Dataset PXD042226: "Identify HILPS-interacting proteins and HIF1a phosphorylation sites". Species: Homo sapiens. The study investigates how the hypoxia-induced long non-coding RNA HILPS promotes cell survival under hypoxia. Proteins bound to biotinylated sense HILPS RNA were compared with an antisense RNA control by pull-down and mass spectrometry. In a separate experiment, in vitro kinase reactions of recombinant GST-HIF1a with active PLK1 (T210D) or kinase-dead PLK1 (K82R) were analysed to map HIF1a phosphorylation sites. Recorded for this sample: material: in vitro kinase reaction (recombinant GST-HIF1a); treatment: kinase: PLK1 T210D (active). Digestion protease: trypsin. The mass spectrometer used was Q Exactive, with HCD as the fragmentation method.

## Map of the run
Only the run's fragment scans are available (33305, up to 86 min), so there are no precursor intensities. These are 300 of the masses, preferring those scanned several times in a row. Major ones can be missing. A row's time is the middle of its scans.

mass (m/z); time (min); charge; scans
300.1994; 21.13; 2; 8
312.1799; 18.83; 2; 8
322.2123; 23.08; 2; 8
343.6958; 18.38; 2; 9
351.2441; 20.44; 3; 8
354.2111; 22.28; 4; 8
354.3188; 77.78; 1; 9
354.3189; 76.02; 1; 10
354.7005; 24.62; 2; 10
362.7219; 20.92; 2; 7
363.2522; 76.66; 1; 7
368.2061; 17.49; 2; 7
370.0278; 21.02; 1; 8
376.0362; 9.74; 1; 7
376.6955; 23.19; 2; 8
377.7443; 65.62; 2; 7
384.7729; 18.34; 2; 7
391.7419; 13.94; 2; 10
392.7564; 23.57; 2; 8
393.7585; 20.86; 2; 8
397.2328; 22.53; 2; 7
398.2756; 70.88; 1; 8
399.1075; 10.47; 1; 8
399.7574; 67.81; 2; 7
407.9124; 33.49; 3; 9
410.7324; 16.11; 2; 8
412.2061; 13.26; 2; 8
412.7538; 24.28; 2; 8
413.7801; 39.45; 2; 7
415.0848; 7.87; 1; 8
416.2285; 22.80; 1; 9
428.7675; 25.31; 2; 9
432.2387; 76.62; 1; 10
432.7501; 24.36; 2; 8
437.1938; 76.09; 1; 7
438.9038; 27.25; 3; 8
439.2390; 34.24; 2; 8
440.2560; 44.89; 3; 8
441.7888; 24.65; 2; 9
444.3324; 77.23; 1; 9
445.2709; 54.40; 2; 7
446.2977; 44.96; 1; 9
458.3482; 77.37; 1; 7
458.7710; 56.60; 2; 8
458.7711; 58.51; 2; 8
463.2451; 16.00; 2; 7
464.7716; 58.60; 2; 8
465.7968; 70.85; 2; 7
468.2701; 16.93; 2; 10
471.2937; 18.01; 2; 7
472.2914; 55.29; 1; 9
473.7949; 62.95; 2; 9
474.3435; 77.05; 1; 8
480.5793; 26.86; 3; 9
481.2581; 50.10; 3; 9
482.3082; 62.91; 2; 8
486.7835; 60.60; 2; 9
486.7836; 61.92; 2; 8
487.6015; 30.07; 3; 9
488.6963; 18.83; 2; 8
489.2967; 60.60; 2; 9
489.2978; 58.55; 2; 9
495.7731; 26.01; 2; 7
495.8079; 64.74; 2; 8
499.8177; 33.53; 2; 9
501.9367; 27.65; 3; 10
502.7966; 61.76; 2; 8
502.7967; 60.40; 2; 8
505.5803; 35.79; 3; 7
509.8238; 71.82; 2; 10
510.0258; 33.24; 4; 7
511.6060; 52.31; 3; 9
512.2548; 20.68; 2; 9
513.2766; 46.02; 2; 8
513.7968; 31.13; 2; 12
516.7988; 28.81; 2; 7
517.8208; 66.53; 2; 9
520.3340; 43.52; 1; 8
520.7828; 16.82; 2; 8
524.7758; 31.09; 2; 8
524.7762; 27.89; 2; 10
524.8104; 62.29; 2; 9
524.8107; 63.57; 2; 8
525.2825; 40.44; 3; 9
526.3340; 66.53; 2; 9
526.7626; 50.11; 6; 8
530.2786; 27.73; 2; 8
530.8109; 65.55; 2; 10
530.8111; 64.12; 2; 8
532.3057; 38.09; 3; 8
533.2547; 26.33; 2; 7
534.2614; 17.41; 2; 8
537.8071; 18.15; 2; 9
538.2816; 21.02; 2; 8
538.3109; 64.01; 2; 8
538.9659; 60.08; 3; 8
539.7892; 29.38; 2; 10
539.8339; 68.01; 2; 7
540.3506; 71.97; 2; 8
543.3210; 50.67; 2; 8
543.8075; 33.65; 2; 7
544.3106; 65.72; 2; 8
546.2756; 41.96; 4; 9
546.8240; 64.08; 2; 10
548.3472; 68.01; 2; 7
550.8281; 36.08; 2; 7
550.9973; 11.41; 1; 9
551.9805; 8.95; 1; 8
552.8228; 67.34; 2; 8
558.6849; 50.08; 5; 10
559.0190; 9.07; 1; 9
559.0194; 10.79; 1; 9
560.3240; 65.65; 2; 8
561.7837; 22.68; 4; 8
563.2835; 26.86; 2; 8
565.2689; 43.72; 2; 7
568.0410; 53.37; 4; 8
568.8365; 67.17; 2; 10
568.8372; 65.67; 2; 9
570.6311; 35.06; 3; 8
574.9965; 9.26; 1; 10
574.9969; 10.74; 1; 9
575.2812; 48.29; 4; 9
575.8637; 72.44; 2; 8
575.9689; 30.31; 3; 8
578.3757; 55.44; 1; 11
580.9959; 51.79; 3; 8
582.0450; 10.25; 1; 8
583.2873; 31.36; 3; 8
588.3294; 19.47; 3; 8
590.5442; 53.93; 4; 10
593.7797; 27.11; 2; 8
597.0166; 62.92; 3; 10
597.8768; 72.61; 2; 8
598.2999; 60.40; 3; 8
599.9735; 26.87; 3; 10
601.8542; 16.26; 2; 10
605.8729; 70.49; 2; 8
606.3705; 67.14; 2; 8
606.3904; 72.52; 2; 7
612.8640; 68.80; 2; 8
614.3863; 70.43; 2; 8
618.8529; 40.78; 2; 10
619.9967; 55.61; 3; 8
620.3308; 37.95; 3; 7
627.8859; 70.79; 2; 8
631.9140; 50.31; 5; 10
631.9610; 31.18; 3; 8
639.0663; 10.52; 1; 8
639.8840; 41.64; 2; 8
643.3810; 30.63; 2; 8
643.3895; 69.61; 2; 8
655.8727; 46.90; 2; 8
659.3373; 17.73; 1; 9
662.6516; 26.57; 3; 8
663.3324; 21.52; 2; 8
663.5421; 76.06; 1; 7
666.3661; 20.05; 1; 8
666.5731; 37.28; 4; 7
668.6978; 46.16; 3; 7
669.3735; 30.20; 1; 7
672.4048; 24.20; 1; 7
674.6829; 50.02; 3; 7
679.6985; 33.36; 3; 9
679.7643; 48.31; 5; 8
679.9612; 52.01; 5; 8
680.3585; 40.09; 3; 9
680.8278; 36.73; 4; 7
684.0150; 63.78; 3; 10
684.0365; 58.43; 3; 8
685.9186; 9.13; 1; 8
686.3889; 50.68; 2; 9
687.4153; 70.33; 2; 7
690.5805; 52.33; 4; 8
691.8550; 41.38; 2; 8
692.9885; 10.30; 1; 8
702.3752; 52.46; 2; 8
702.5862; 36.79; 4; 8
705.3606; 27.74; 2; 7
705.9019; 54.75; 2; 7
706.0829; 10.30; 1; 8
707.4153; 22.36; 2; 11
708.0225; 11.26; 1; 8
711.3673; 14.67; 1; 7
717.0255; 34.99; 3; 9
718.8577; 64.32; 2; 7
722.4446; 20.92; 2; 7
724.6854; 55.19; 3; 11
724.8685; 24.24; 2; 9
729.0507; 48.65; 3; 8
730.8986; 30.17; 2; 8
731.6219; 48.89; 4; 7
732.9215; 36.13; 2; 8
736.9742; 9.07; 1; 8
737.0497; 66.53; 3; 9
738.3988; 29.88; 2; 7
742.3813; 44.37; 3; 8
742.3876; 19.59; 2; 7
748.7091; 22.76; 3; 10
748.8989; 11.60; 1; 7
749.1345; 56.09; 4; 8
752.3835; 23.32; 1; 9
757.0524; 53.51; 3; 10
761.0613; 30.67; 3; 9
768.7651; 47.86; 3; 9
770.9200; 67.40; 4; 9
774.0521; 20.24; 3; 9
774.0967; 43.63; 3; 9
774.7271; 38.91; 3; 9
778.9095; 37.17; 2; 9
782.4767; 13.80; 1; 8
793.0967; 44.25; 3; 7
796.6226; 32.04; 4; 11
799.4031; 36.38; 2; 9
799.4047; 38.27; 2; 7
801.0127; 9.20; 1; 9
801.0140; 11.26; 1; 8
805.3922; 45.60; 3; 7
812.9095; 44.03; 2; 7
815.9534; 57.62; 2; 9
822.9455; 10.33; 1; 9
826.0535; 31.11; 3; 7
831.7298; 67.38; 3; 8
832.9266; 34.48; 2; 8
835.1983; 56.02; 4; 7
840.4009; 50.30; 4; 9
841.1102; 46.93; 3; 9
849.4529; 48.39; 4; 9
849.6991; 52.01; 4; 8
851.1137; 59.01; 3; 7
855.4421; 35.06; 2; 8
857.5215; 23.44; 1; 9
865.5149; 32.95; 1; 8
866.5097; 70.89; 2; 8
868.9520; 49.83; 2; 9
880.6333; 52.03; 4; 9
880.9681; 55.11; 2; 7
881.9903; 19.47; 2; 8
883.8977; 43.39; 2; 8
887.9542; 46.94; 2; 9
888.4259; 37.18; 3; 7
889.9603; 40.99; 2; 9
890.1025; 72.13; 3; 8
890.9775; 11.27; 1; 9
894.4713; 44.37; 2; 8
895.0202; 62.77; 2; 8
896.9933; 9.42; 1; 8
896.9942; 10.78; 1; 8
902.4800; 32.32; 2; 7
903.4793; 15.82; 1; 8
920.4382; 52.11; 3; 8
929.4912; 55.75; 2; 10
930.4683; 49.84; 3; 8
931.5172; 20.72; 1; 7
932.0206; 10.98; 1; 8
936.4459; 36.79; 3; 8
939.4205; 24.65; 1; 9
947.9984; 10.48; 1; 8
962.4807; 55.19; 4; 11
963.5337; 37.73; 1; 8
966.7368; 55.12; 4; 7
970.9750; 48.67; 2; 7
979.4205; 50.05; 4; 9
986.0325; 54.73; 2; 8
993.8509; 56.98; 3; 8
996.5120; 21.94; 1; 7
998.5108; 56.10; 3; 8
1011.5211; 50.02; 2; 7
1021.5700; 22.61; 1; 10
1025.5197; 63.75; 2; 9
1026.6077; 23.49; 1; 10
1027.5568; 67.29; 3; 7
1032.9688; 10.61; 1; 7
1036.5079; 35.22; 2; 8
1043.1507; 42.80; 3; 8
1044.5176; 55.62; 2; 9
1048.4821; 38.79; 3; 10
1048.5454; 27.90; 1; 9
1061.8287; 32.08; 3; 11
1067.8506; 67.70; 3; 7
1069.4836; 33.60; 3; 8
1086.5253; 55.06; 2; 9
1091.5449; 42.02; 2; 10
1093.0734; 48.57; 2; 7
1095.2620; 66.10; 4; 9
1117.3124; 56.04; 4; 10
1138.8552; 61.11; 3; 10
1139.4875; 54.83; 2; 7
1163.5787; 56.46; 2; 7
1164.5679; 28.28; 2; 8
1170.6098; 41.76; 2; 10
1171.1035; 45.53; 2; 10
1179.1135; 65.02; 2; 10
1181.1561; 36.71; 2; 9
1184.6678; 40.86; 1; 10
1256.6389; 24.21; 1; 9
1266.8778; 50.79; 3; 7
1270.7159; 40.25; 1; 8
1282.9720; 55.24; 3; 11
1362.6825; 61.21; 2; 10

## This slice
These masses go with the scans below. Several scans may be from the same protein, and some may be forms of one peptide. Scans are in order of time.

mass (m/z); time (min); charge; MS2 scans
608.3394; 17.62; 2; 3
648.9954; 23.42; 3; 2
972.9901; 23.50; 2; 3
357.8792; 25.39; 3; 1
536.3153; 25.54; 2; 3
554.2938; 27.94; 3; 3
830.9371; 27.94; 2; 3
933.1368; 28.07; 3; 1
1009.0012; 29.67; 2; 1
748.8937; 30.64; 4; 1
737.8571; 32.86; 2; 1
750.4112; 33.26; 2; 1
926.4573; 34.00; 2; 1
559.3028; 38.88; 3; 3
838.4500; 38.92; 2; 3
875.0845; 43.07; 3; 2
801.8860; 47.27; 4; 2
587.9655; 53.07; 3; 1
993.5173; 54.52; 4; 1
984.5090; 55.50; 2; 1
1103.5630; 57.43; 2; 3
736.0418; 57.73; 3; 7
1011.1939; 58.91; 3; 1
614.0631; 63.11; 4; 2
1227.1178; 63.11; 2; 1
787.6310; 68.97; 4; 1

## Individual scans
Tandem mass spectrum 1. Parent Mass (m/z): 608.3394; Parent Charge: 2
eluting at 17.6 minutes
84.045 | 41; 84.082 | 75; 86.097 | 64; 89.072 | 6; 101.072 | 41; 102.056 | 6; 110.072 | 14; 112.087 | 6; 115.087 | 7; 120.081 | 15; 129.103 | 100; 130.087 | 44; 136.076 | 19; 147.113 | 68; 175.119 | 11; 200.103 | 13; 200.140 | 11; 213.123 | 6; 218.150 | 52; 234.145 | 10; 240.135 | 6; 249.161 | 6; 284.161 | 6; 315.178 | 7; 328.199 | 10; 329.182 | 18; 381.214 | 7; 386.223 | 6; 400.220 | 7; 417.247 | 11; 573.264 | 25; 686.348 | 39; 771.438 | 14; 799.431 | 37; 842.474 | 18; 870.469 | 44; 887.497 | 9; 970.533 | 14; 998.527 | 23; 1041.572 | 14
Peak annotations:
- y_1, 147.113
- y_2, 218.150
- y_4, 417.247
- b_3, 315.178
- b_5, 573.264
- b_6, 686.348
- b_7, 799.431
- b_7^2+, 400.220
- b_8, 870.469
- b_9, 998.527
- y_1-H2O, 129.103
- y_1-NH3, 130.087
- y_2-H2O, 200.140
- y_3-H2O, 328.199
- y_3-NH3, 329.182
- a_7, 771.438
- a_8, 842.474
- a_9, 970.533
- internal AQ, 200.103
- imm E-H2O, 84.045
- imm K-NH3, 84.082
- imm L/I, 86.097
- imm Q, 101.072
- imm E, 102.056
- imm R-NH3, 112.087
Proposed sequence: ASREEILAQAK
Est. probability: 0.99

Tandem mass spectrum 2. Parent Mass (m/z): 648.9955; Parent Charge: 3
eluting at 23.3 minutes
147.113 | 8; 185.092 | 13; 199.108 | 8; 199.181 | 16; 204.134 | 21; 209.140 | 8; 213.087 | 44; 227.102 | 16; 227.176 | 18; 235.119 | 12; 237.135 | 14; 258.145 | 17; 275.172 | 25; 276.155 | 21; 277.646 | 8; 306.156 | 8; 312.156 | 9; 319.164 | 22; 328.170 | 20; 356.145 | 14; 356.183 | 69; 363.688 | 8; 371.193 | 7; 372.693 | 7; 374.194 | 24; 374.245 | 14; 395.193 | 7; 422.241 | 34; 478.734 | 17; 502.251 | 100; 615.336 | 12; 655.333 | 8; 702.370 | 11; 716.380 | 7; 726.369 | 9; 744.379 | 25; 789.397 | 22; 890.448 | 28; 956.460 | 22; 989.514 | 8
Peak annotations:
- y_1, 147.113
- y_2, 276.155
- y_4, 502.251
- y_5, 615.336
- y_6, 702.370
- y_7, 789.397
- y_8, 890.448
- y_9, 989.514
- b_2, 237.135
- b_3, 374.194
- b_7, 744.379
- b_7^2+, 372.693
- b_9, 956.460
- b_9^2+, 478.734
- y_2-H2O, 258.145
- b_3-H2O, 356.183
- b_5-H2O^2+, 277.646
- b_6-H2O, 655.333
- b_6-H2O^2+, 328.170
- b_7-H2O, 726.369
- b_7-H2O^2+, 363.688
- a_2, 209.140
- a_7, 716.380
- internal PD-CO, 185.092
- internal PT, 199.108
- internal PD, 213.087
- internal PE, 227.102
- internal HP, 235.119
- internal PDV, 312.156
- internal PEE, 356.145
- internal PTTA, 371.193
Proposed sequence: HVHPTTAPDVTSSLPEEK
Est. probability: 0.99

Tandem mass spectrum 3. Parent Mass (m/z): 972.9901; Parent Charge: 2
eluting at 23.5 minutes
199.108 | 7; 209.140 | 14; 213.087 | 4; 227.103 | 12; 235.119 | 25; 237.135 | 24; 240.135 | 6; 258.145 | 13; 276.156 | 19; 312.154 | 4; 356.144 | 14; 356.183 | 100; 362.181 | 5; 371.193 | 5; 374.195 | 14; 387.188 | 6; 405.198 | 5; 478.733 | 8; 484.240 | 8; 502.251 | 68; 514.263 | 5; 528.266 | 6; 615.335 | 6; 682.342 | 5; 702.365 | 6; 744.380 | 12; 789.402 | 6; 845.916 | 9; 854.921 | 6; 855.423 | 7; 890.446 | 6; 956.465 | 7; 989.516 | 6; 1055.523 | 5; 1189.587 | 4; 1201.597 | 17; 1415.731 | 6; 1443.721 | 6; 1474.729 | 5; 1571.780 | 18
Same neutral mass as scan 2, in a different charge state and at about the same time. Recurring here: scan 2's b_9^2+, y_2, y_4, y_5, y_6, y_7, y_8 and y_9.
Peak annotations:
- y_2, 276.156
- y_3, 405.198
- y_4, 502.251
- y_5, 615.335
- y_6, 702.365
- y_7, 789.402
- y_8, 890.446
- y_9, 989.516
- y_11, 1201.597
- y_14, 1474.729
- y_15, 1571.780
- y_16^2+, 854.921
- b_2, 237.135
- b_3, 374.195
- b_7, 744.380
- b_9, 956.465
- b_9^2+, 478.733
- b_10, 1055.523
- b_10^2+, 528.266
- b_14, 1443.721
- y_2-H2O, 258.145
- y_3-H2O, 387.188
- y_4-H2O, 484.240
- y_16-H2O^2+, 845.916
- b_3-H2O, 356.183
- a_2, 209.140
- a_14, 1415.731
- internal PT, 199.108
- internal PD, 213.087
- internal PE, 227.103
- internal HP, 235.119
- internal PDV, 312.154
- internal PEE, 356.144
- internal PTTA, 371.193
- y_16^2+ 13C, 855.423
Proposed sequence: HVHPTTAPDVTSSLPEEK
Est. probability: 0.99

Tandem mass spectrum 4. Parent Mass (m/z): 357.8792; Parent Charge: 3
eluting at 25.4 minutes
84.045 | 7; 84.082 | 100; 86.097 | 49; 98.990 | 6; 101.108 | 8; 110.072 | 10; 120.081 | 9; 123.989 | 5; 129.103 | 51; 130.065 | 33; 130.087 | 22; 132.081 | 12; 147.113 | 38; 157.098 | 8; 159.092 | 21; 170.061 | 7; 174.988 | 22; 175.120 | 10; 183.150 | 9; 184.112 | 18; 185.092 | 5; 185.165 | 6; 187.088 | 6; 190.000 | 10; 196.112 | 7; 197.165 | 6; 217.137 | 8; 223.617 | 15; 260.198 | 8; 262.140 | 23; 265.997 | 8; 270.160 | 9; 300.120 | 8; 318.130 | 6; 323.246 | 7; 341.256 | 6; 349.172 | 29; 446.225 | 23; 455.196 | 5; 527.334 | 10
Peak annotations:
- y_1, 147.113
- y_2, 262.140
- y_3, 349.172
- y_4, 446.225
- y_4^2+, 223.617
- b_3, 341.256
- b_4, 527.334
- y_1-H2O, 129.103
- y_1-NH3, 130.087
- b_3-H2O, 323.246
- a_1, 101.108
- internal PSD, 300.120
- imm K-NH3, 84.082
- imm L/I, 86.097
- imm W, 159.092
Proposed sequence: KLVWVPSDK
Est. probability: 0.99

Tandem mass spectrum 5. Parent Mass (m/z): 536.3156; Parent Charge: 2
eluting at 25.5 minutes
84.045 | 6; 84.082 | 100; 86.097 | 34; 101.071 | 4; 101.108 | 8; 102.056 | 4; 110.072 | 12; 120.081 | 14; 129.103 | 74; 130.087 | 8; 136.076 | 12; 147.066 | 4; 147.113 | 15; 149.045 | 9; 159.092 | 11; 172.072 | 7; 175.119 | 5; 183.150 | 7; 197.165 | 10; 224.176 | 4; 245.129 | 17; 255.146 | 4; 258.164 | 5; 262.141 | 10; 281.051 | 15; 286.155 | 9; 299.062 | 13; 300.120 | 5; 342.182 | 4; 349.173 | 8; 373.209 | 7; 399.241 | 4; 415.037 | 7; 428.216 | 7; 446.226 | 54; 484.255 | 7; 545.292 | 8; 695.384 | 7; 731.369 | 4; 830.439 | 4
Same neutral mass as scan 4, in a different charge state and at about the same time. Recurring here: that scan's y_1, y_2, y_3 and y_4.
Peak annotations:
- y_1, 147.113
- y_2, 262.141
- y_3, 349.173
- y_4, 446.226
- y_5, 545.292
- y_6, 731.369
- y_7, 830.439
- y_1-H2O, 129.103
- y_1-NH3, 130.087
- y_4-H2O, 428.216
- b_2-H2O, 224.176
- a_1, 101.108
- internal PSD, 300.120
- internal LVW, 399.241
- imm K-NH3, 84.082
- imm L/I, 86.097
- imm W, 159.092
Proposed sequence: KLVWVPSDK
Est. probability: 0.99

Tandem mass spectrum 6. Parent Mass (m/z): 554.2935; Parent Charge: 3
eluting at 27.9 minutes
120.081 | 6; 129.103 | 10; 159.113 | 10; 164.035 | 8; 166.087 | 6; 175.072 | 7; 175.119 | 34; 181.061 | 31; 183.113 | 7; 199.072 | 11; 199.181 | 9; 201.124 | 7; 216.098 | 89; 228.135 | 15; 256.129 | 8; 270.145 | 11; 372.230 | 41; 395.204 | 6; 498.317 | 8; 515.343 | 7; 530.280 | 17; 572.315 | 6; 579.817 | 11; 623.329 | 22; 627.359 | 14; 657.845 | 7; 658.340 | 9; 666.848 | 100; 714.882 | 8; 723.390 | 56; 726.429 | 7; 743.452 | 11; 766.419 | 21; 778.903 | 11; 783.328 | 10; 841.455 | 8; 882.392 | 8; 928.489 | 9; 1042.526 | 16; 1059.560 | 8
Peak annotations:
- y_1, 175.119
- y_4, 515.343
- y_6, 743.452
- y_6^2+, 372.230
- y_9, 1059.560
- y_9^2+, 530.280
- y_10^2+, 579.817
- y_11^2+, 623.329
- y_12^2+, 666.848
- y_13^2+, 723.390
- b_2, 216.098
- y_4-NH3, 498.317
- y_5-NH3, 627.359
- y_6-NH3, 726.429
- y_7-NH3, 841.455
- y_8-NH3, 928.489
- y_9-NH3, 1042.526
- y_12-H2O^2+, 657.845
- y_12-NH3^2+, 658.340
- y_13-NH3^2+, 714.882
- y_14-NH3^2+, 778.903
- b_2-NH3, 199.072
- internal SS, 175.072
- internal IS-H2O, 183.113
- internal IS, 201.124
Proposed sequence: SQISSVNSDVEALRR
Est. probability: 0.99

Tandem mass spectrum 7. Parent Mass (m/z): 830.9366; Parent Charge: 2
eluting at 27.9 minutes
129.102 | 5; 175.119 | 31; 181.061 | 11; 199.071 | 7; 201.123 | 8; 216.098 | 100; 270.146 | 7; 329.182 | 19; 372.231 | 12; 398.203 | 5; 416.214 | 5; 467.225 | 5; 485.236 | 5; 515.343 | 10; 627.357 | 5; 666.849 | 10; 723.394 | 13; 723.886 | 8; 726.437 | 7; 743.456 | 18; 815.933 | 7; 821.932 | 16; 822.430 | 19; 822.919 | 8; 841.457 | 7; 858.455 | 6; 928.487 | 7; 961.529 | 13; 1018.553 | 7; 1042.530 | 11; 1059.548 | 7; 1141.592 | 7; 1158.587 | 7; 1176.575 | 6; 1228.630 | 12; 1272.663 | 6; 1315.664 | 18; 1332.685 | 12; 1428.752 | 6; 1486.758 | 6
The same neutral mass as scan 6, at another charge and at about the same time. The peaks in common include scan 6's b_2, y_1, y_4, y_6, y_9, y_12^2+ and y_13^2+.
Peak annotations:
- y_1, 175.119
- y_4, 515.343
- y_6, 743.456
- y_9, 1059.548
- y_12, 1332.685
- y_12^2+, 666.849
- y_13^2+, 723.394
- b_2, 216.098
- b_3, 329.182
- b_4, 416.214
- b_14, 1486.758
- y_5-NH3, 627.357
- y_7-NH3, 841.457
- y_8-NH3, 928.487
- y_9-NH3, 1042.530
- y_10-NH3, 1141.592
- y_11-NH3, 1228.630
- y_12-NH3, 1315.664
- y_13-NH3, 1428.752
- b_2-NH3, 199.071
- b_4-H2O, 398.203
- b_5-H2O, 485.236
- prec-H2O^2+, 821.932
- prec-NH3^2+, 822.430
- internal IS, 201.123
Proposed sequence: SQISSVNSDVEALRR
Est. probability: 0.99

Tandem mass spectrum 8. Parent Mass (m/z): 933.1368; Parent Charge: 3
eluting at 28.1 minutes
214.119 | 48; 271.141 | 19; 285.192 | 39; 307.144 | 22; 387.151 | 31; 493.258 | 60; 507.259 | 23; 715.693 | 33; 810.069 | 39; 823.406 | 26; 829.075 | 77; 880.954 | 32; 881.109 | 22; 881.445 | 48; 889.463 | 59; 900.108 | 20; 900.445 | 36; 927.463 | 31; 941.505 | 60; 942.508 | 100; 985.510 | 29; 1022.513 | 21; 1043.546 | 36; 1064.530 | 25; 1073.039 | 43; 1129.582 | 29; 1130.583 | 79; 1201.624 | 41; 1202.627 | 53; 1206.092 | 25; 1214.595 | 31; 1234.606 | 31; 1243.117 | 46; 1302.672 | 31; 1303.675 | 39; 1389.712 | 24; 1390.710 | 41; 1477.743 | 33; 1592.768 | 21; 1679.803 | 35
Peak annotations:
- y_8, 985.510
- y_8^2+, 493.258
- y_15^2+, 889.463
- y_17^2+, 1022.513
- y_18^2+, 1073.039
- y_21^2+, 1214.595
- y_22^2+, 1243.117
- y_24^3+, 881.109
- y_25^3+, 900.108
- b_3, 214.119
- y_15-NH3^2+, 880.954
- y_18-NH3^2+, 1064.530
- y_21-NH3^2+, 1206.092
- prec-NH3^3+, 927.463
- internal GGVG, 271.141
- y_24^3+ 13C, 881.445
- y_25^3+ 13C, 900.445
Proposed sequence: VGGVGPADTHEPLRPEAEPGELERER
Est. probability: 0.90

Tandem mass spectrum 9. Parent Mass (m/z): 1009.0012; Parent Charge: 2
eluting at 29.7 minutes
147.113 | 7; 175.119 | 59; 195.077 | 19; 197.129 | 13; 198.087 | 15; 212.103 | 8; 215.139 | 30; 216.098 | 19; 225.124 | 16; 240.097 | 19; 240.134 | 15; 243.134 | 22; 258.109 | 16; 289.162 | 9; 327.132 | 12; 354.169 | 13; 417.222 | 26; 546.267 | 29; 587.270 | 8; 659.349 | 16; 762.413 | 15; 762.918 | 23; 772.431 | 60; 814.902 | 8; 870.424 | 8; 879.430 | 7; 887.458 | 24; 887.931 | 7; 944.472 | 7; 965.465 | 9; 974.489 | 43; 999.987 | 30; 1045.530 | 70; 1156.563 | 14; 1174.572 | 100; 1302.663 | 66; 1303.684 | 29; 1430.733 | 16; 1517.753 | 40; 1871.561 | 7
Peak annotations:
- y_1, 175.119
- y_2, 289.162
- y_3, 417.222
- y_4, 546.267
- y_5, 659.349
- y_6, 772.431
- y_7, 887.458
- y_8, 974.489
- y_9, 1045.530
- y_10, 1174.572
- y_11, 1302.663
- y_12, 1430.733
- y_13, 1517.753
- y_15^2+, 887.931
- y_16^2+, 944.472
- b_2, 243.134
- b_5, 587.270
- y_7-NH3, 870.424
- y_10-H2O, 1156.563
- y_14-NH3^2+, 814.902
- y_15-NH3^2+, 879.430
- b_2-H2O, 225.124
- b_3-H2O, 354.169
- a_2, 215.139
- prec-H2O^2+, 999.987
- internal QS-H2O, 198.087
- internal QS, 216.098
- internal EQ-H2O, 240.097
- internal EQ, 258.109
Proposed sequence: ELEQSQKEASDLLEQNR
Est. probability: 0.99

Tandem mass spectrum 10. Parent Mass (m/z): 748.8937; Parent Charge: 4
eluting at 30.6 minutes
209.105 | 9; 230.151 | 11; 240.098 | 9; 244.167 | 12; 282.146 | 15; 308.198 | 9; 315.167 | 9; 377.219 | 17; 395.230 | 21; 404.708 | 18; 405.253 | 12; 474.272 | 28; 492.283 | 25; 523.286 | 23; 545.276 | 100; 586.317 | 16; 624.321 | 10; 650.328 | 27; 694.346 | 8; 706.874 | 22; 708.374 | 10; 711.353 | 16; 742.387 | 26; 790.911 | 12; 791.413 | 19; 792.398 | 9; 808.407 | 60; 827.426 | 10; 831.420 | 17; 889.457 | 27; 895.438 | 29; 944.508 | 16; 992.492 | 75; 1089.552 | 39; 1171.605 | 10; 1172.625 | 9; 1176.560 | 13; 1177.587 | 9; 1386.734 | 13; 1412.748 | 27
Peak annotations:
- y_5, 624.321
- y_6, 711.353
- y_7, 808.407
- y_7^2+, 404.708
- y_8, 895.438
- y_9, 992.492
- y_10, 1089.552
- y_10^2+, 545.276
- y_14^2+, 742.387
- y_15^2+, 790.911
- b_2, 230.151
- b_5, 586.317
- b_10, 1171.605
- b_11^2+, 650.328
- b_12, 1412.748
- b_12^2+, 706.874
- internal SPP, 282.146
- internal LPP, 308.198
- internal PPLS, 395.230
- internal LPPP, 405.253
- internal PPPLS, 492.283
- y_15^2+ 13C, 791.413
Proposed sequence: TKQDLKAEEQQLPPPLSPPSPSTPNHR
Est. probability: 0.99

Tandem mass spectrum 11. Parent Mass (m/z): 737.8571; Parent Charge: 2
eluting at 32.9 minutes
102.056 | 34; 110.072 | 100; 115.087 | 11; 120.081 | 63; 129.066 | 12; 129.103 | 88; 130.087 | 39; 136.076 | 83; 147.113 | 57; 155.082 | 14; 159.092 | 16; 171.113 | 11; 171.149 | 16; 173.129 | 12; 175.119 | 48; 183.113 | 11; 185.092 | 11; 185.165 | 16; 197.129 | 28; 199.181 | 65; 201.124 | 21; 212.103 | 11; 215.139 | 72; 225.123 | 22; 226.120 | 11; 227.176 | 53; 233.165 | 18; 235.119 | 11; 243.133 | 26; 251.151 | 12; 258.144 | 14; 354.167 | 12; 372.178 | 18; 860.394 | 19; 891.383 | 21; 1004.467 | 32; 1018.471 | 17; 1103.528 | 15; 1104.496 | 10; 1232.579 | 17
Peak annotations:
- y_1, 147.113
- y_7, 891.383
- y_8, 1004.467
- y_9, 1103.528
- y_10, 1232.579
- b_2, 243.133
- b_3, 372.178
- y_1-H2O, 129.103
- y_1-NH3, 130.087
- y_2-NH3, 258.144
- b_2-H2O, 225.123
- b_3-H2O, 354.167
- a_1, 102.056
- a_2, 215.139
- imm Y, 136.076
Proposed sequence: ELEVLSEQYSQK plus a sodium ion in place of a proton (+21.982 Da), site not determined
Est. probability: 0.40
Also possible: other (0.60)

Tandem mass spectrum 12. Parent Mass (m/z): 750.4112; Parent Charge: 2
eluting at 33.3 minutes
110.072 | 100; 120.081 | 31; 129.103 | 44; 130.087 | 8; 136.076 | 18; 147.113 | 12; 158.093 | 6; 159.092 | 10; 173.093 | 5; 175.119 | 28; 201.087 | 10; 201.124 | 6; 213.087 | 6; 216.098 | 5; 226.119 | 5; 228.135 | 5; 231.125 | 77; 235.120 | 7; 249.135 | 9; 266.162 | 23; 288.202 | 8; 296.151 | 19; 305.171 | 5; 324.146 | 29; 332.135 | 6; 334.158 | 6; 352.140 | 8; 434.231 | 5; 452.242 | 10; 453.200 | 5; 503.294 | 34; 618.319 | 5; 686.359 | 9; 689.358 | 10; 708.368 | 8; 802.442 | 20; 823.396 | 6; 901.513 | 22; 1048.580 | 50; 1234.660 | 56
Peak annotations:
- y_1, 175.119
- y_2, 288.202
- y_4, 503.294
- y_5, 618.319
- y_6, 689.358
- y_7, 802.442
- y_8, 901.513
- y_9, 1048.580
- y_10, 1234.660
- y_11^2+, 686.359
- b_2, 266.162
- b_3, 452.242
- y_1-NH3, 158.093
- b_2-NH3, 249.135
- b_3-H2O, 434.231
- internal SL, 201.124
- internal QS, 216.098
- internal HW-CO, 296.151
- internal HW, 324.146
- internal WF, 334.158
- imm H, 110.072
- imm F, 120.081
- imm W, 159.092
Proposed sequence: KHWFVLADQSLR
Est. probability: 0.99

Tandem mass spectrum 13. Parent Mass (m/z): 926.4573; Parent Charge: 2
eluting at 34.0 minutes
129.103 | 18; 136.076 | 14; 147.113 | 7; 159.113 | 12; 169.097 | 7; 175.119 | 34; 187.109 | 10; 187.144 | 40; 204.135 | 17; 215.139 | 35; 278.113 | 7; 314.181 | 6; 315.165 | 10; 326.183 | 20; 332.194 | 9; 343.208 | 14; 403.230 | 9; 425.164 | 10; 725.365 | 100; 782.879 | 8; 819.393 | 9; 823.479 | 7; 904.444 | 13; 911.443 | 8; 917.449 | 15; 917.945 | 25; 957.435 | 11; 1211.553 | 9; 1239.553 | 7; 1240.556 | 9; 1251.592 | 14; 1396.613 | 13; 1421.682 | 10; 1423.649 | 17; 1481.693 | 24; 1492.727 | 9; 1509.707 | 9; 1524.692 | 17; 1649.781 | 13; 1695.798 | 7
Peak annotations:
- y_1, 147.113
- y_2, 204.135
- y_3, 332.194
- y_4, 403.230
- y_14, 1251.592
- y_16, 1423.649
- y_17, 1524.692
- y_18^2+, 819.393
- b_2, 215.139
- b_14, 1239.553
- y_1-H2O, 129.103
- y_2-NH3, 187.109
- y_3-H2O, 314.181
- y_3-NH3, 315.165
- a_2, 187.144
- a_14, 1211.553
- prec-H2O^2+, 917.449
- prec-NH3^2+, 917.945
- b_14 13C, 1240.556
Proposed sequence: TLLTGDGGGEATGSPLAQGK with a sodium ion in place of a proton (+21.982 Da); the site is not settled
Est. probability: 0.40
Also possible: other (0.60)

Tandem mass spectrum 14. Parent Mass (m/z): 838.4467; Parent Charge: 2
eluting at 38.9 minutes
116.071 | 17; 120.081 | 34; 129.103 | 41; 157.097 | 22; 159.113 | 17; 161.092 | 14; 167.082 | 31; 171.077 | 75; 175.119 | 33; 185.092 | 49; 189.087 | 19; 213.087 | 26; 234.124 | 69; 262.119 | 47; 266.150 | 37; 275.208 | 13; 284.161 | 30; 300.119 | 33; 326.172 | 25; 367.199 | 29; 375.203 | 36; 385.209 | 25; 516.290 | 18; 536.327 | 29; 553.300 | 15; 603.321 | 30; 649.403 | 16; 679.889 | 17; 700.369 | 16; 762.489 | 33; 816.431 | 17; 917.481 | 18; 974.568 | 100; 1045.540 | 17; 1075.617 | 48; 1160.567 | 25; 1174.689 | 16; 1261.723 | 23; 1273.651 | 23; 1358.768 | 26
Peak annotations:
- y_2, 275.208
- y_5, 649.403
- y_6, 762.489
- y_8, 974.568
- y_9, 1075.617
- y_10, 1174.689
- y_11, 1261.723
- y_12, 1358.768
- y_12^2+, 679.889
- b_2, 189.087
- y_1-H2O, 129.103
- b_2-H2O, 171.077
- b_3-H2O, 300.119
- a_2, 161.092
- internal PS-CO, 157.097
- internal PS-H2O, 167.082
- internal PS, 185.092
- internal PD, 213.087
- internal NF-CO, 234.124
- internal NF, 262.119
- internal PSV-H2O, 266.150
- internal PSV, 284.161
- internal PDL, 326.172
- internal LNF, 375.203
- internal PSVT, 385.209
- internal PDLLN, 553.300
- internal PDLLNF, 700.369
- imm F, 120.081
Proposed sequence: STEPSVTPDLLNFKK
Est. probability: 0.99

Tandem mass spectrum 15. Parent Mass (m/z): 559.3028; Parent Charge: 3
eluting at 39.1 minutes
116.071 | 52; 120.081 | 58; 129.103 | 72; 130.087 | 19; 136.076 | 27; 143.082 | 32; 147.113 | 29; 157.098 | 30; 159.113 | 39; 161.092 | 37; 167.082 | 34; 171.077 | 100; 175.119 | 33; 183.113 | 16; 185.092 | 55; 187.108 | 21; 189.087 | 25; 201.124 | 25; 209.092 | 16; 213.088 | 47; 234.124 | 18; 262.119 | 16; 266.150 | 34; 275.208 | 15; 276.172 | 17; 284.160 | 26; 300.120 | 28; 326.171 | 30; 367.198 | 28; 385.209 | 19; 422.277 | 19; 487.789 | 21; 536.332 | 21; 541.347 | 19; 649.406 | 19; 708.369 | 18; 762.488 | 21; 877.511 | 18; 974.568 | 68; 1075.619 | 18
Same neutral mass as scan 14, at another charge and at about the same time. Recurring here: scan 14's b_2, y_2, y_5, y_6, y_8 and y_9.
Peak annotations:
- y_1, 147.113
- y_2, 275.208
- y_3, 422.277
- y_5, 649.406
- y_6, 762.488
- y_7, 877.511
- y_8, 974.568
- y_8^2+, 487.789
- y_9, 1075.619
- b_2, 189.087
- y_1-H2O, 129.103
- y_1-NH3, 130.087
- b_2-H2O, 171.077
- b_3-H2O, 300.120
- a_2, 161.092
- internal PSV-H2O, 266.150
- internal PSV, 284.160
- internal PDL, 326.171
- internal PSVT, 385.209
- imm F, 120.081
Proposed sequence: STEPSVTPDLLNFKK
Est. probability: 0.99

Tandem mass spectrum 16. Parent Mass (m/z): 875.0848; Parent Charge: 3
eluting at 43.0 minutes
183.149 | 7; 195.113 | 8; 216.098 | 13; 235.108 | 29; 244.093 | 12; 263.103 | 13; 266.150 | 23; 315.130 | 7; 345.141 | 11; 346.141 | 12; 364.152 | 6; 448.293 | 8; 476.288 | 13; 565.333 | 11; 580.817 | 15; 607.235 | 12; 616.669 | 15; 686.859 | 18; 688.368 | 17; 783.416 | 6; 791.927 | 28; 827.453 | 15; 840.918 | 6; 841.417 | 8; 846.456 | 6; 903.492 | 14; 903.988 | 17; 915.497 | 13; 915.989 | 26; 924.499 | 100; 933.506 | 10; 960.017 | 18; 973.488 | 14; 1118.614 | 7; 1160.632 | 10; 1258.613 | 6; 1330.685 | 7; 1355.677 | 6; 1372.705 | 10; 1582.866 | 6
Peak annotations:
- y_4, 565.333
- y_11, 1258.613
- y_15^2+, 840.918
- y_18^2+, 973.488
- b_2, 263.103
- b_3, 364.152
- b_5, 607.235
- y_11-H3PO4, 1160.632
- y_11-H3PO4^2+, 580.817
- y_13-H3PO4, 1372.705
- y_13-H3PO4^2+, 686.859
- y_15-H3PO4, 1582.866
- y_15-H3PO4^2+, 791.927
- y_16-H3PO4^2+, 827.453
- y_18-H3PO4^2+, 924.499
- y_19-H3PO4^2+, 960.017
- b_3-H2O, 346.141
- a_2, 235.108
- internal PP, 195.113
- internal TN, 216.098
- internal NE, 244.093
- internal APP, 266.150
- internal NEA, 315.130
- internal TNE, 345.141
- internal PPAPL, 476.288
- y_15^2+ 13C, 841.417
Proposed sequence: DFTNEAPPAPLPDASASPLS(+79.97)PHRR
Est. probability: 0.45
Also possible: DFTNEAPPAPLPDASAS(+79.97)PLSPHRR (0.30); DFTNEAPPAPLPDAS(+79.97)ASPLSPHRR (0.10); other (0.15)
Same sequence; the site is what is uncertain.

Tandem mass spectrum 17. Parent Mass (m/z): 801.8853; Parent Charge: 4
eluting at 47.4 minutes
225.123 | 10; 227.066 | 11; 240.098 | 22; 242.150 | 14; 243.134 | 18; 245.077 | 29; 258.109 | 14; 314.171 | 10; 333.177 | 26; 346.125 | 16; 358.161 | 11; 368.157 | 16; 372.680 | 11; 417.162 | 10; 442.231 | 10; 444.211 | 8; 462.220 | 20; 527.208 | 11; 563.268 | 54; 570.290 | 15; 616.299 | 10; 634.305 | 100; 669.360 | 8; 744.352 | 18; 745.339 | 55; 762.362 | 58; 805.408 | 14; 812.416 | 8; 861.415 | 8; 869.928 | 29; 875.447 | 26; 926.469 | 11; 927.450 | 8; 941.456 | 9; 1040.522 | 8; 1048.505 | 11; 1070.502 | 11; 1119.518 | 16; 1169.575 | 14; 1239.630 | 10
Peak annotations: nothing assigned
Proposed sequence: unidentified

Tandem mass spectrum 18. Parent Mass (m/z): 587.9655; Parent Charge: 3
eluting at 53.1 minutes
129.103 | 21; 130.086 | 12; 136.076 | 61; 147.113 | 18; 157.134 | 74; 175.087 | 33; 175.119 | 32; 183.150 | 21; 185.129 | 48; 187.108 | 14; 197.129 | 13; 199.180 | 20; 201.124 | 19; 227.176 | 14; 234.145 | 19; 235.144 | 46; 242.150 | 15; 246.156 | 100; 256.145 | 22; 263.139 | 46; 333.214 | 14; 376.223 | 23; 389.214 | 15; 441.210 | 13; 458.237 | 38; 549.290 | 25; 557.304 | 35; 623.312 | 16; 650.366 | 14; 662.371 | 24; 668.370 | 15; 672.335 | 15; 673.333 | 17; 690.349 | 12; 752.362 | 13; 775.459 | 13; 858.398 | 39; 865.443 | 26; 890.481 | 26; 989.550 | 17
Peak annotations: nothing assigned
Proposed sequence: no peptide assigned

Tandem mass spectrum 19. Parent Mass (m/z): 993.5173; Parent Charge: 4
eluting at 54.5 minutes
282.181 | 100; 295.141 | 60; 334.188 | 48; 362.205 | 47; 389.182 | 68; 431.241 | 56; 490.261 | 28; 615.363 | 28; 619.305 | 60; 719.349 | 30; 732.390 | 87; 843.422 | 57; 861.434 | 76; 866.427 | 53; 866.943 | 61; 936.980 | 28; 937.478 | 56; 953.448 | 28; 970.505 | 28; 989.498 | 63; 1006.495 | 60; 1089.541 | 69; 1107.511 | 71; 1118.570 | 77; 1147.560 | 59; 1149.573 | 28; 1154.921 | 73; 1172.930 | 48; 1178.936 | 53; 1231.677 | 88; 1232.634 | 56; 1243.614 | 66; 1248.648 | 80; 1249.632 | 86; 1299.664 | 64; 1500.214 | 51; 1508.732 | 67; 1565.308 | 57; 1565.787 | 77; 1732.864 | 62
Peak annotations:
- y_3, 362.205
- y_4, 490.261
- y_5, 619.305
- y_6, 732.390
- y_7, 861.434
- y_9, 1118.570
- y_10, 1231.677
- y_23^2+, 1299.664
- y_27^2+, 1508.732
- y_28^2+, 1565.308
- y_29^3+, 1089.541
- y_31^3+, 1154.921
- y_34^3+, 1248.648
- y_7-H2O, 843.422
- y_27-NH3^2+, 1500.214
- b_32-NH3^2+, 1732.864
- internal PIA, 282.181
- internal PVH, 334.188
- internal PIAPVH, 615.363
Proposed sequence: QVPIAPVHLSSEDGGDRLSTHELTSLLEKELEQSQK
Est. probability: 0.90

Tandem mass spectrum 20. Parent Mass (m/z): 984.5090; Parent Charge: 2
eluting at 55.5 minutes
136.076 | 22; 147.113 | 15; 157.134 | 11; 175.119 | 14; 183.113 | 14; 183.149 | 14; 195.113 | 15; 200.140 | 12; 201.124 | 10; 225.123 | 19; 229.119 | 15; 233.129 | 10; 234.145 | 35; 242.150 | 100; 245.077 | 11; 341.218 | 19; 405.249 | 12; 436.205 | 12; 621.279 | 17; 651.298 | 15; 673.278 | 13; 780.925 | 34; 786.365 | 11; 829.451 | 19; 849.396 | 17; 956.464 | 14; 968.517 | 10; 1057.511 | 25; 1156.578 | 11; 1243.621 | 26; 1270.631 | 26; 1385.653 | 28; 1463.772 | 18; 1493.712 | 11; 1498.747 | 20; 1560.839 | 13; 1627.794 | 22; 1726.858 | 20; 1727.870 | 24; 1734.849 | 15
Peak annotations:
- y_1, 147.113
- y_2, 234.145
- y_6, 673.278
- y_7, 786.365
- y_9, 956.464
- y_10, 1057.511
- y_11, 1156.578
- y_12, 1270.631
- y_13, 1385.653
- y_14, 1498.747
- y_15, 1627.794
- y_16, 1726.858
- b_2, 242.150
- b_3, 341.218
- b_16, 1734.849
- b_2-NH3, 225.123
- internal VT-H2O, 183.113
- internal VT, 201.124
- internal VE, 229.119
- y_16 13C, 1727.870
Proposed sequence: LQVELDNVTGLLSQSDSK and a sodium ion in place of a proton (+21.982 Da), position not fixed by the fragments
Est. probability: 0.90

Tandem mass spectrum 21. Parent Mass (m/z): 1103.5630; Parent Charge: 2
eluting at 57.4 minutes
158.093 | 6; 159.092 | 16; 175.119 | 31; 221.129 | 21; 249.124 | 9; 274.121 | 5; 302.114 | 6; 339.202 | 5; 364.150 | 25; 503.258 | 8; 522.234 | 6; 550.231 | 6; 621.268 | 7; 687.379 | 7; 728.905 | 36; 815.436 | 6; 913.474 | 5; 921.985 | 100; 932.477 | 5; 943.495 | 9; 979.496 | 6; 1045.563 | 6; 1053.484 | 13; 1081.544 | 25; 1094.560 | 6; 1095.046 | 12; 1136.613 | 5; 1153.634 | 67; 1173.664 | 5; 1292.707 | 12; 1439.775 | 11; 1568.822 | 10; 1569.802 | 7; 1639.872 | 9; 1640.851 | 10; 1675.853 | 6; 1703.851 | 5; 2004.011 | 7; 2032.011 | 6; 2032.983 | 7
Peak annotations:
- y_1, 175.119
- y_4, 503.258
- y_6, 687.379
- y_7, 815.436
- y_8, 943.495
- y_10, 1153.634
- y_12^2+, 728.905
- y_15^2+, 921.985
- y_16^2+, 979.496
- b_2, 249.124
- b_3, 364.150
- b_4, 550.231
- b_5, 621.268
- b_8, 1053.484
- b_14, 1703.851
- b_17, 2032.011
- y_1-NH3, 158.093
- y_10-NH3, 1136.613
- y_11-NH3, 1292.707
- y_12-NH3, 1439.775
- y_13-NH3, 1568.822
- y_15-NH3^2+, 913.474
- a_2, 221.129
- a_4, 522.234
- a_14, 1675.853
- a_17, 2004.011
- prec-H2O^2+, 1094.560
- prec-NH3^2+, 1095.046
- internal DW-CO, 274.121
- internal DW, 302.114
- internal PIQ, 339.202
- imm W, 159.092
Proposed sequence: TFDWAEFRPIQQALAQER
Est. probability: 0.99

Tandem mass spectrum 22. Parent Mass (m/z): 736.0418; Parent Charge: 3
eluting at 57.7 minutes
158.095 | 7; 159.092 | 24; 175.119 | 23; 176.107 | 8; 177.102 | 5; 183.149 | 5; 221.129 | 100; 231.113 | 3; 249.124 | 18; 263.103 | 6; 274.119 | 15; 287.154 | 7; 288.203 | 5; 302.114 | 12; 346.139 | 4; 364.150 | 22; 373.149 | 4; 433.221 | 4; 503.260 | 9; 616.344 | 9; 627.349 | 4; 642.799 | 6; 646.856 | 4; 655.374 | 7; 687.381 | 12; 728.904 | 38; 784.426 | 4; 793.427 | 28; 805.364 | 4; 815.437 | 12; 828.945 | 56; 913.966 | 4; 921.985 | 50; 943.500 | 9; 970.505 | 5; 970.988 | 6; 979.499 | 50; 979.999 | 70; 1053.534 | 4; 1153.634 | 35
The same neutral mass as scan 21, in a different charge state and at about the same time. The peaks in common include that scan's y_4, y_6, y_7, y_8, y_10, y_12^2+, y_15^2+ and y_16^2+.
Peak annotations:
- y_1, 175.119
- y_4, 503.260
- y_5, 616.344
- y_6, 687.381
- y_7, 815.437
- y_8, 943.500
- y_10, 1153.634
- y_11^2+, 655.374
- y_12^2+, 728.904
- y_13^2+, 793.427
- y_14^2+, 828.945
- y_15^2+, 921.985
- y_16^2+, 979.499
- b_2, 249.124
- b_3, 364.150
- y_1-NH3, 158.095
- y_11-NH3^2+, 646.856
- y_13-H2O^2+, 784.426
- y_16-NH3^2+, 970.988
- b_2-H2O, 231.113
- b_3-H2O, 346.139
- a_2, 221.129
- internal FD, 263.103
- internal DW-CO, 274.119
- internal DW, 302.114
- internal DWA, 373.149
- internal EFR, 433.221
- imm W, 159.092
- y_16^2+ 13C, 979.999
Proposed sequence: TFDWAEFRPIQQALAQER
Est. probability: 0.99

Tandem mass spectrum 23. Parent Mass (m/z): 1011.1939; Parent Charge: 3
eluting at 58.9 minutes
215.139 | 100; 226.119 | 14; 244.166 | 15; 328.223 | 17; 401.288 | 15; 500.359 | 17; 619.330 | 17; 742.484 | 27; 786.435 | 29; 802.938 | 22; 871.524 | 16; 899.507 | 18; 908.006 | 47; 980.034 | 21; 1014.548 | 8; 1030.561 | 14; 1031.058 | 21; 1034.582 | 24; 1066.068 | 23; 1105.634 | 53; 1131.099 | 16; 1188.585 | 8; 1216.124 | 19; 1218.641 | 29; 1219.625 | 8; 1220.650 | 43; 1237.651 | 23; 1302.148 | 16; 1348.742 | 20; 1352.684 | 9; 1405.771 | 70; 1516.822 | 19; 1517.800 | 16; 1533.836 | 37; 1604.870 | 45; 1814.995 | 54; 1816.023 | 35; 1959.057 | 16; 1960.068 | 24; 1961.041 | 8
Peak annotations:
- y_3, 401.288
- y_4, 500.359
- y_6, 742.484
- y_7, 871.524
- y_8, 1034.582
- y_9, 1105.634
- y_10, 1220.650
- y_11, 1348.742
- y_12, 1405.771
- y_13, 1533.836
- y_14, 1604.870
- y_14^2+, 802.938
- y_16, 1814.995
- y_16^2+, 908.006
- y_18, 1959.057
- y_18^2+, 980.034
- y_19^2+, 1030.561
- y_20^2+, 1066.068
- y_24^2+, 1216.124
- y_26^2+, 1302.148
- y_27^2+, 1352.684
- b_2, 215.139
- b_3, 328.223
- y_13-NH3, 1516.822
- y_16-NH3^2+, 899.507
- y_19^2+ 13C, 1031.058
- y_18 13C, 1960.068
Proposed sequence: TLLTGDGGGEATGSPLAQGKDAYELEVLLR
Est. probability: 0.99

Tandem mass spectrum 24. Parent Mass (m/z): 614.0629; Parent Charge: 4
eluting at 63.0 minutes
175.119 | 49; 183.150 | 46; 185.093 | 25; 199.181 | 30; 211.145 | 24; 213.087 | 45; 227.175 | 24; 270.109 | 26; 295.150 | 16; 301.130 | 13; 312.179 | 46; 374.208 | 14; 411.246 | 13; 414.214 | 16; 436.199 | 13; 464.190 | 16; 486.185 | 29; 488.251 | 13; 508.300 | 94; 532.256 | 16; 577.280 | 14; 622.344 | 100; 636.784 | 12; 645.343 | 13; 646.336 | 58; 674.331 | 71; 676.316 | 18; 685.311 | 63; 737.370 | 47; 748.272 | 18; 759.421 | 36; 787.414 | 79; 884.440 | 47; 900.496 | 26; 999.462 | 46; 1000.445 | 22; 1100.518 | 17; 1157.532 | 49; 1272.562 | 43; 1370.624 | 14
Peak annotations:
- y_1, 175.119
- y_2, 312.179
- y_3, 411.246
- y_4, 508.300
- y_5, 622.344
- y_6, 737.370
- y_7, 884.440
- y_8, 999.462
- y_9, 1100.518
- y_10, 1157.532
- y_11, 1272.562
- y_11^2+, 636.784
- y_12^2+, 685.311
- b_2, 211.145
- b_3, 374.208
- b_5, 488.251
- b_6, 674.331
- b_7, 787.414
- b_8, 900.496
- y_2-NH3, 295.150
- a_2, 183.150
- a_6, 646.336
- a_7, 759.421
- internal PD-CO, 185.093
- internal LL-CO, 199.181
- internal PD, 213.087
- internal LL, 227.175
- internal PDG, 270.109
- internal GGW, 301.130
- internal GGWL, 414.214
- internal YGGW, 464.190
- internal PDGTD, 486.185
Proposed sequence: PIYGGWLLLAPDGTDFDNPVHR
Est. probability: 0.99

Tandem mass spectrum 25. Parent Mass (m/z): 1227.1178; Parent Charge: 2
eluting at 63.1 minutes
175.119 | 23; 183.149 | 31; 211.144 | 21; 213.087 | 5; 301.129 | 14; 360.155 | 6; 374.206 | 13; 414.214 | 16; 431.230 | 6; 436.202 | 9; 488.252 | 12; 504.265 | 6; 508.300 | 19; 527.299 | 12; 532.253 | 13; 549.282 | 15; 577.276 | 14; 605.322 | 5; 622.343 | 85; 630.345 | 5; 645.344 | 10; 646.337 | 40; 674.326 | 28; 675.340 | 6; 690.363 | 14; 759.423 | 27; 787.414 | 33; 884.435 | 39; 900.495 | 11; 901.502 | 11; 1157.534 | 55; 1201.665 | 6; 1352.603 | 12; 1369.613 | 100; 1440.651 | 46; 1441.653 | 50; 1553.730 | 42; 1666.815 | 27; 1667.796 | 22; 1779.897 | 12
Same neutral mass as scan 24, at another charge and at about the same time. Recurring here: scan 24's b_6, b_7, b_8, y_1, y_4, y_5, y_7 and y_10.
Peak annotations:
- y_1, 175.119
- y_4, 508.300
- y_5, 622.343
- y_7, 884.435
- y_10, 1157.534
- y_12, 1369.613
- y_13, 1440.651
- y_14, 1553.730
- y_15, 1666.815
- y_16, 1779.897
- b_2, 211.144
- b_3, 374.206
- b_4, 431.230
- b_5, 488.252
- b_6, 674.326
- b_7, 787.414
- b_8, 900.495
- y_5-NH3, 605.322
- a_2, 183.149
- a_6, 646.337
- a_7, 759.423
- internal PD, 213.087
- internal GGW, 301.129
- internal GGWL, 414.214
- b_8 13C, 901.502
- y_13 13C, 1441.653
Proposed sequence: PIYGGWLLLAPDGTDFDNPVHR
Est. probability: 0.99

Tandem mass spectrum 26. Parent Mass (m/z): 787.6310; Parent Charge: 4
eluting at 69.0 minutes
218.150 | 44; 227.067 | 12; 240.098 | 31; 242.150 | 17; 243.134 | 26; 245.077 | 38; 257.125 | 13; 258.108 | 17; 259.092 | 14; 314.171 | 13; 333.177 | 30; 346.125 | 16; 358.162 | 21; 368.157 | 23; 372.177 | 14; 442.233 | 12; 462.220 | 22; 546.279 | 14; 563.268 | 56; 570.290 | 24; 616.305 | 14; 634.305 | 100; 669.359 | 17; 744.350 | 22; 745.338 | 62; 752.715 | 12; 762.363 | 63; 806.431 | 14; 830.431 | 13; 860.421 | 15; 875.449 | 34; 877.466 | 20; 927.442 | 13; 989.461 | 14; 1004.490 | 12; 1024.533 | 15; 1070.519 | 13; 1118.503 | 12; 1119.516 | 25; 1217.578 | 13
Peak annotations:
- y_2, 218.150
- y_3, 333.177
- y_4, 462.220
- y_5, 563.268
- y_6, 634.305
- y_7, 762.363
- y_8, 875.449
- y_9, 1004.490
- y_10, 1119.516
- b_3, 314.171
- b_4, 442.233
- b_5, 570.290
- b_6, 669.359
- b_8, 927.442
- y_7-H2O, 744.350
- y_7-NH3, 745.338
- internal ED-H2O, 227.067
- internal EQ-H2O, 240.098
- internal QL, 242.150
- internal LE, 243.134
- internal ED, 245.077
- internal QQ, 257.125
- internal EQ, 258.108
- internal EE, 259.092
- internal TED, 346.125
- internal VEE, 358.162
- internal LEE, 372.177
Proposed sequence: ALEQQVEEMKTQLEELEDELQATEDAK
Est. probability: 0.99

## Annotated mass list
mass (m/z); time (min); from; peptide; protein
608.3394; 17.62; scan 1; ASREEILAQAK; MYH9
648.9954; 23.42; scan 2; HVHPTTAPDVTSSLPEEK; MPRIP
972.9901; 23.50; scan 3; HVHPTTAPDVTSSLPEEK; MPRIP
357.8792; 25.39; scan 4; KLVWVPSDK; MYH9
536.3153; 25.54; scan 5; KLVWVPSDK; MYH9
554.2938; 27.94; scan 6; SQISSVNSDVEALRR; MPRIP
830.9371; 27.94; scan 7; SQISSVNSDVEALRR; MPRIP
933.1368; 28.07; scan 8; VGGVGPADTHEPLRPEAEPGELERER; MPRIP
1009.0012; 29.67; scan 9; ELEQSQKEASDLLEQNR; MPRIP
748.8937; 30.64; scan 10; TKQDLKAEEQQLPPPLSPPSPSTPNHR; MPRIP
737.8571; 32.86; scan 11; ELEVLSEQYSQK with a sodium ion in place of a proton (+21.982 Da); the site is not settled (only a guess); MPRIP, if the peptide is right
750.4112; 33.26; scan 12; KHWFVLADQSLR; MPRIP
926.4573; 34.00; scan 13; TLLTGDGGGEATGSPLAQGK and a sodium ion in place of a proton (+21.982 Da), position not fixed by the fragments (only a guess); MPRIP, if the peptide is right
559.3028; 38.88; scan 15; STEPSVTPDLLNFKK; MPRIP
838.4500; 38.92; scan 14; STEPSVTPDLLNFKK; MPRIP
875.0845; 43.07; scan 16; DFTNEAPPAPLPDASASPLS(+79.97)PHRR (site uncertain); MPRIP
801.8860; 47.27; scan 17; unknown; -
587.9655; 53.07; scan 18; unknown; -
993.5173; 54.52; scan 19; QVPIAPVHLSSEDGGDRLSTHELTSLLEKELEQSQK; MPRIP
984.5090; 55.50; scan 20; LQVELDNVTGLLSQSDSK plus a sodium ion in place of a proton (+21.982 Da), site not determined; MYH9
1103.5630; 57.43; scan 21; TFDWAEFRPIQQALAQER; MPRIP
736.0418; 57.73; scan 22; TFDWAEFRPIQQALAQER; MPRIP
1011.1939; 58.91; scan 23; TLLTGDGGGEATGSPLAQGKDAYELEVLLR; MPRIP
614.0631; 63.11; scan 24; PIYGGWLLLAPDGTDFDNPVHR; MPRIP
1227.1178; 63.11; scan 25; PIYGGWLLLAPDGTDFDNPVHR; MPRIP
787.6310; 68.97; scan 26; ALEQQVEEMKTQLEELEDELQATEDAK; MYH9

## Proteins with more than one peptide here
- Scans 1, 4, 5, 20 and 26: 4 peptides of Myosin-9 (MYH9, P35579). These scans cover residues 30-38, 1278-1295, 1529-1555 and 1659-1669 of its 1960 residues.
- Scans 2, 3, 6, 7, 8, 9, 10, 12, 14, 15, 16, 19, 21, 22, 23, 24 and 25: 12 peptides of Myosin phosphatase Rho-interacting protein (MPRIP, Q6WCQ1). These scans cover residues 44-65, 273-299, 346-369, 377-391, 405-416, 481-498, 542-585, 653-698, 793-807 and 878-907 of its 1025 residues. Scans 11 and 13 may belong here too.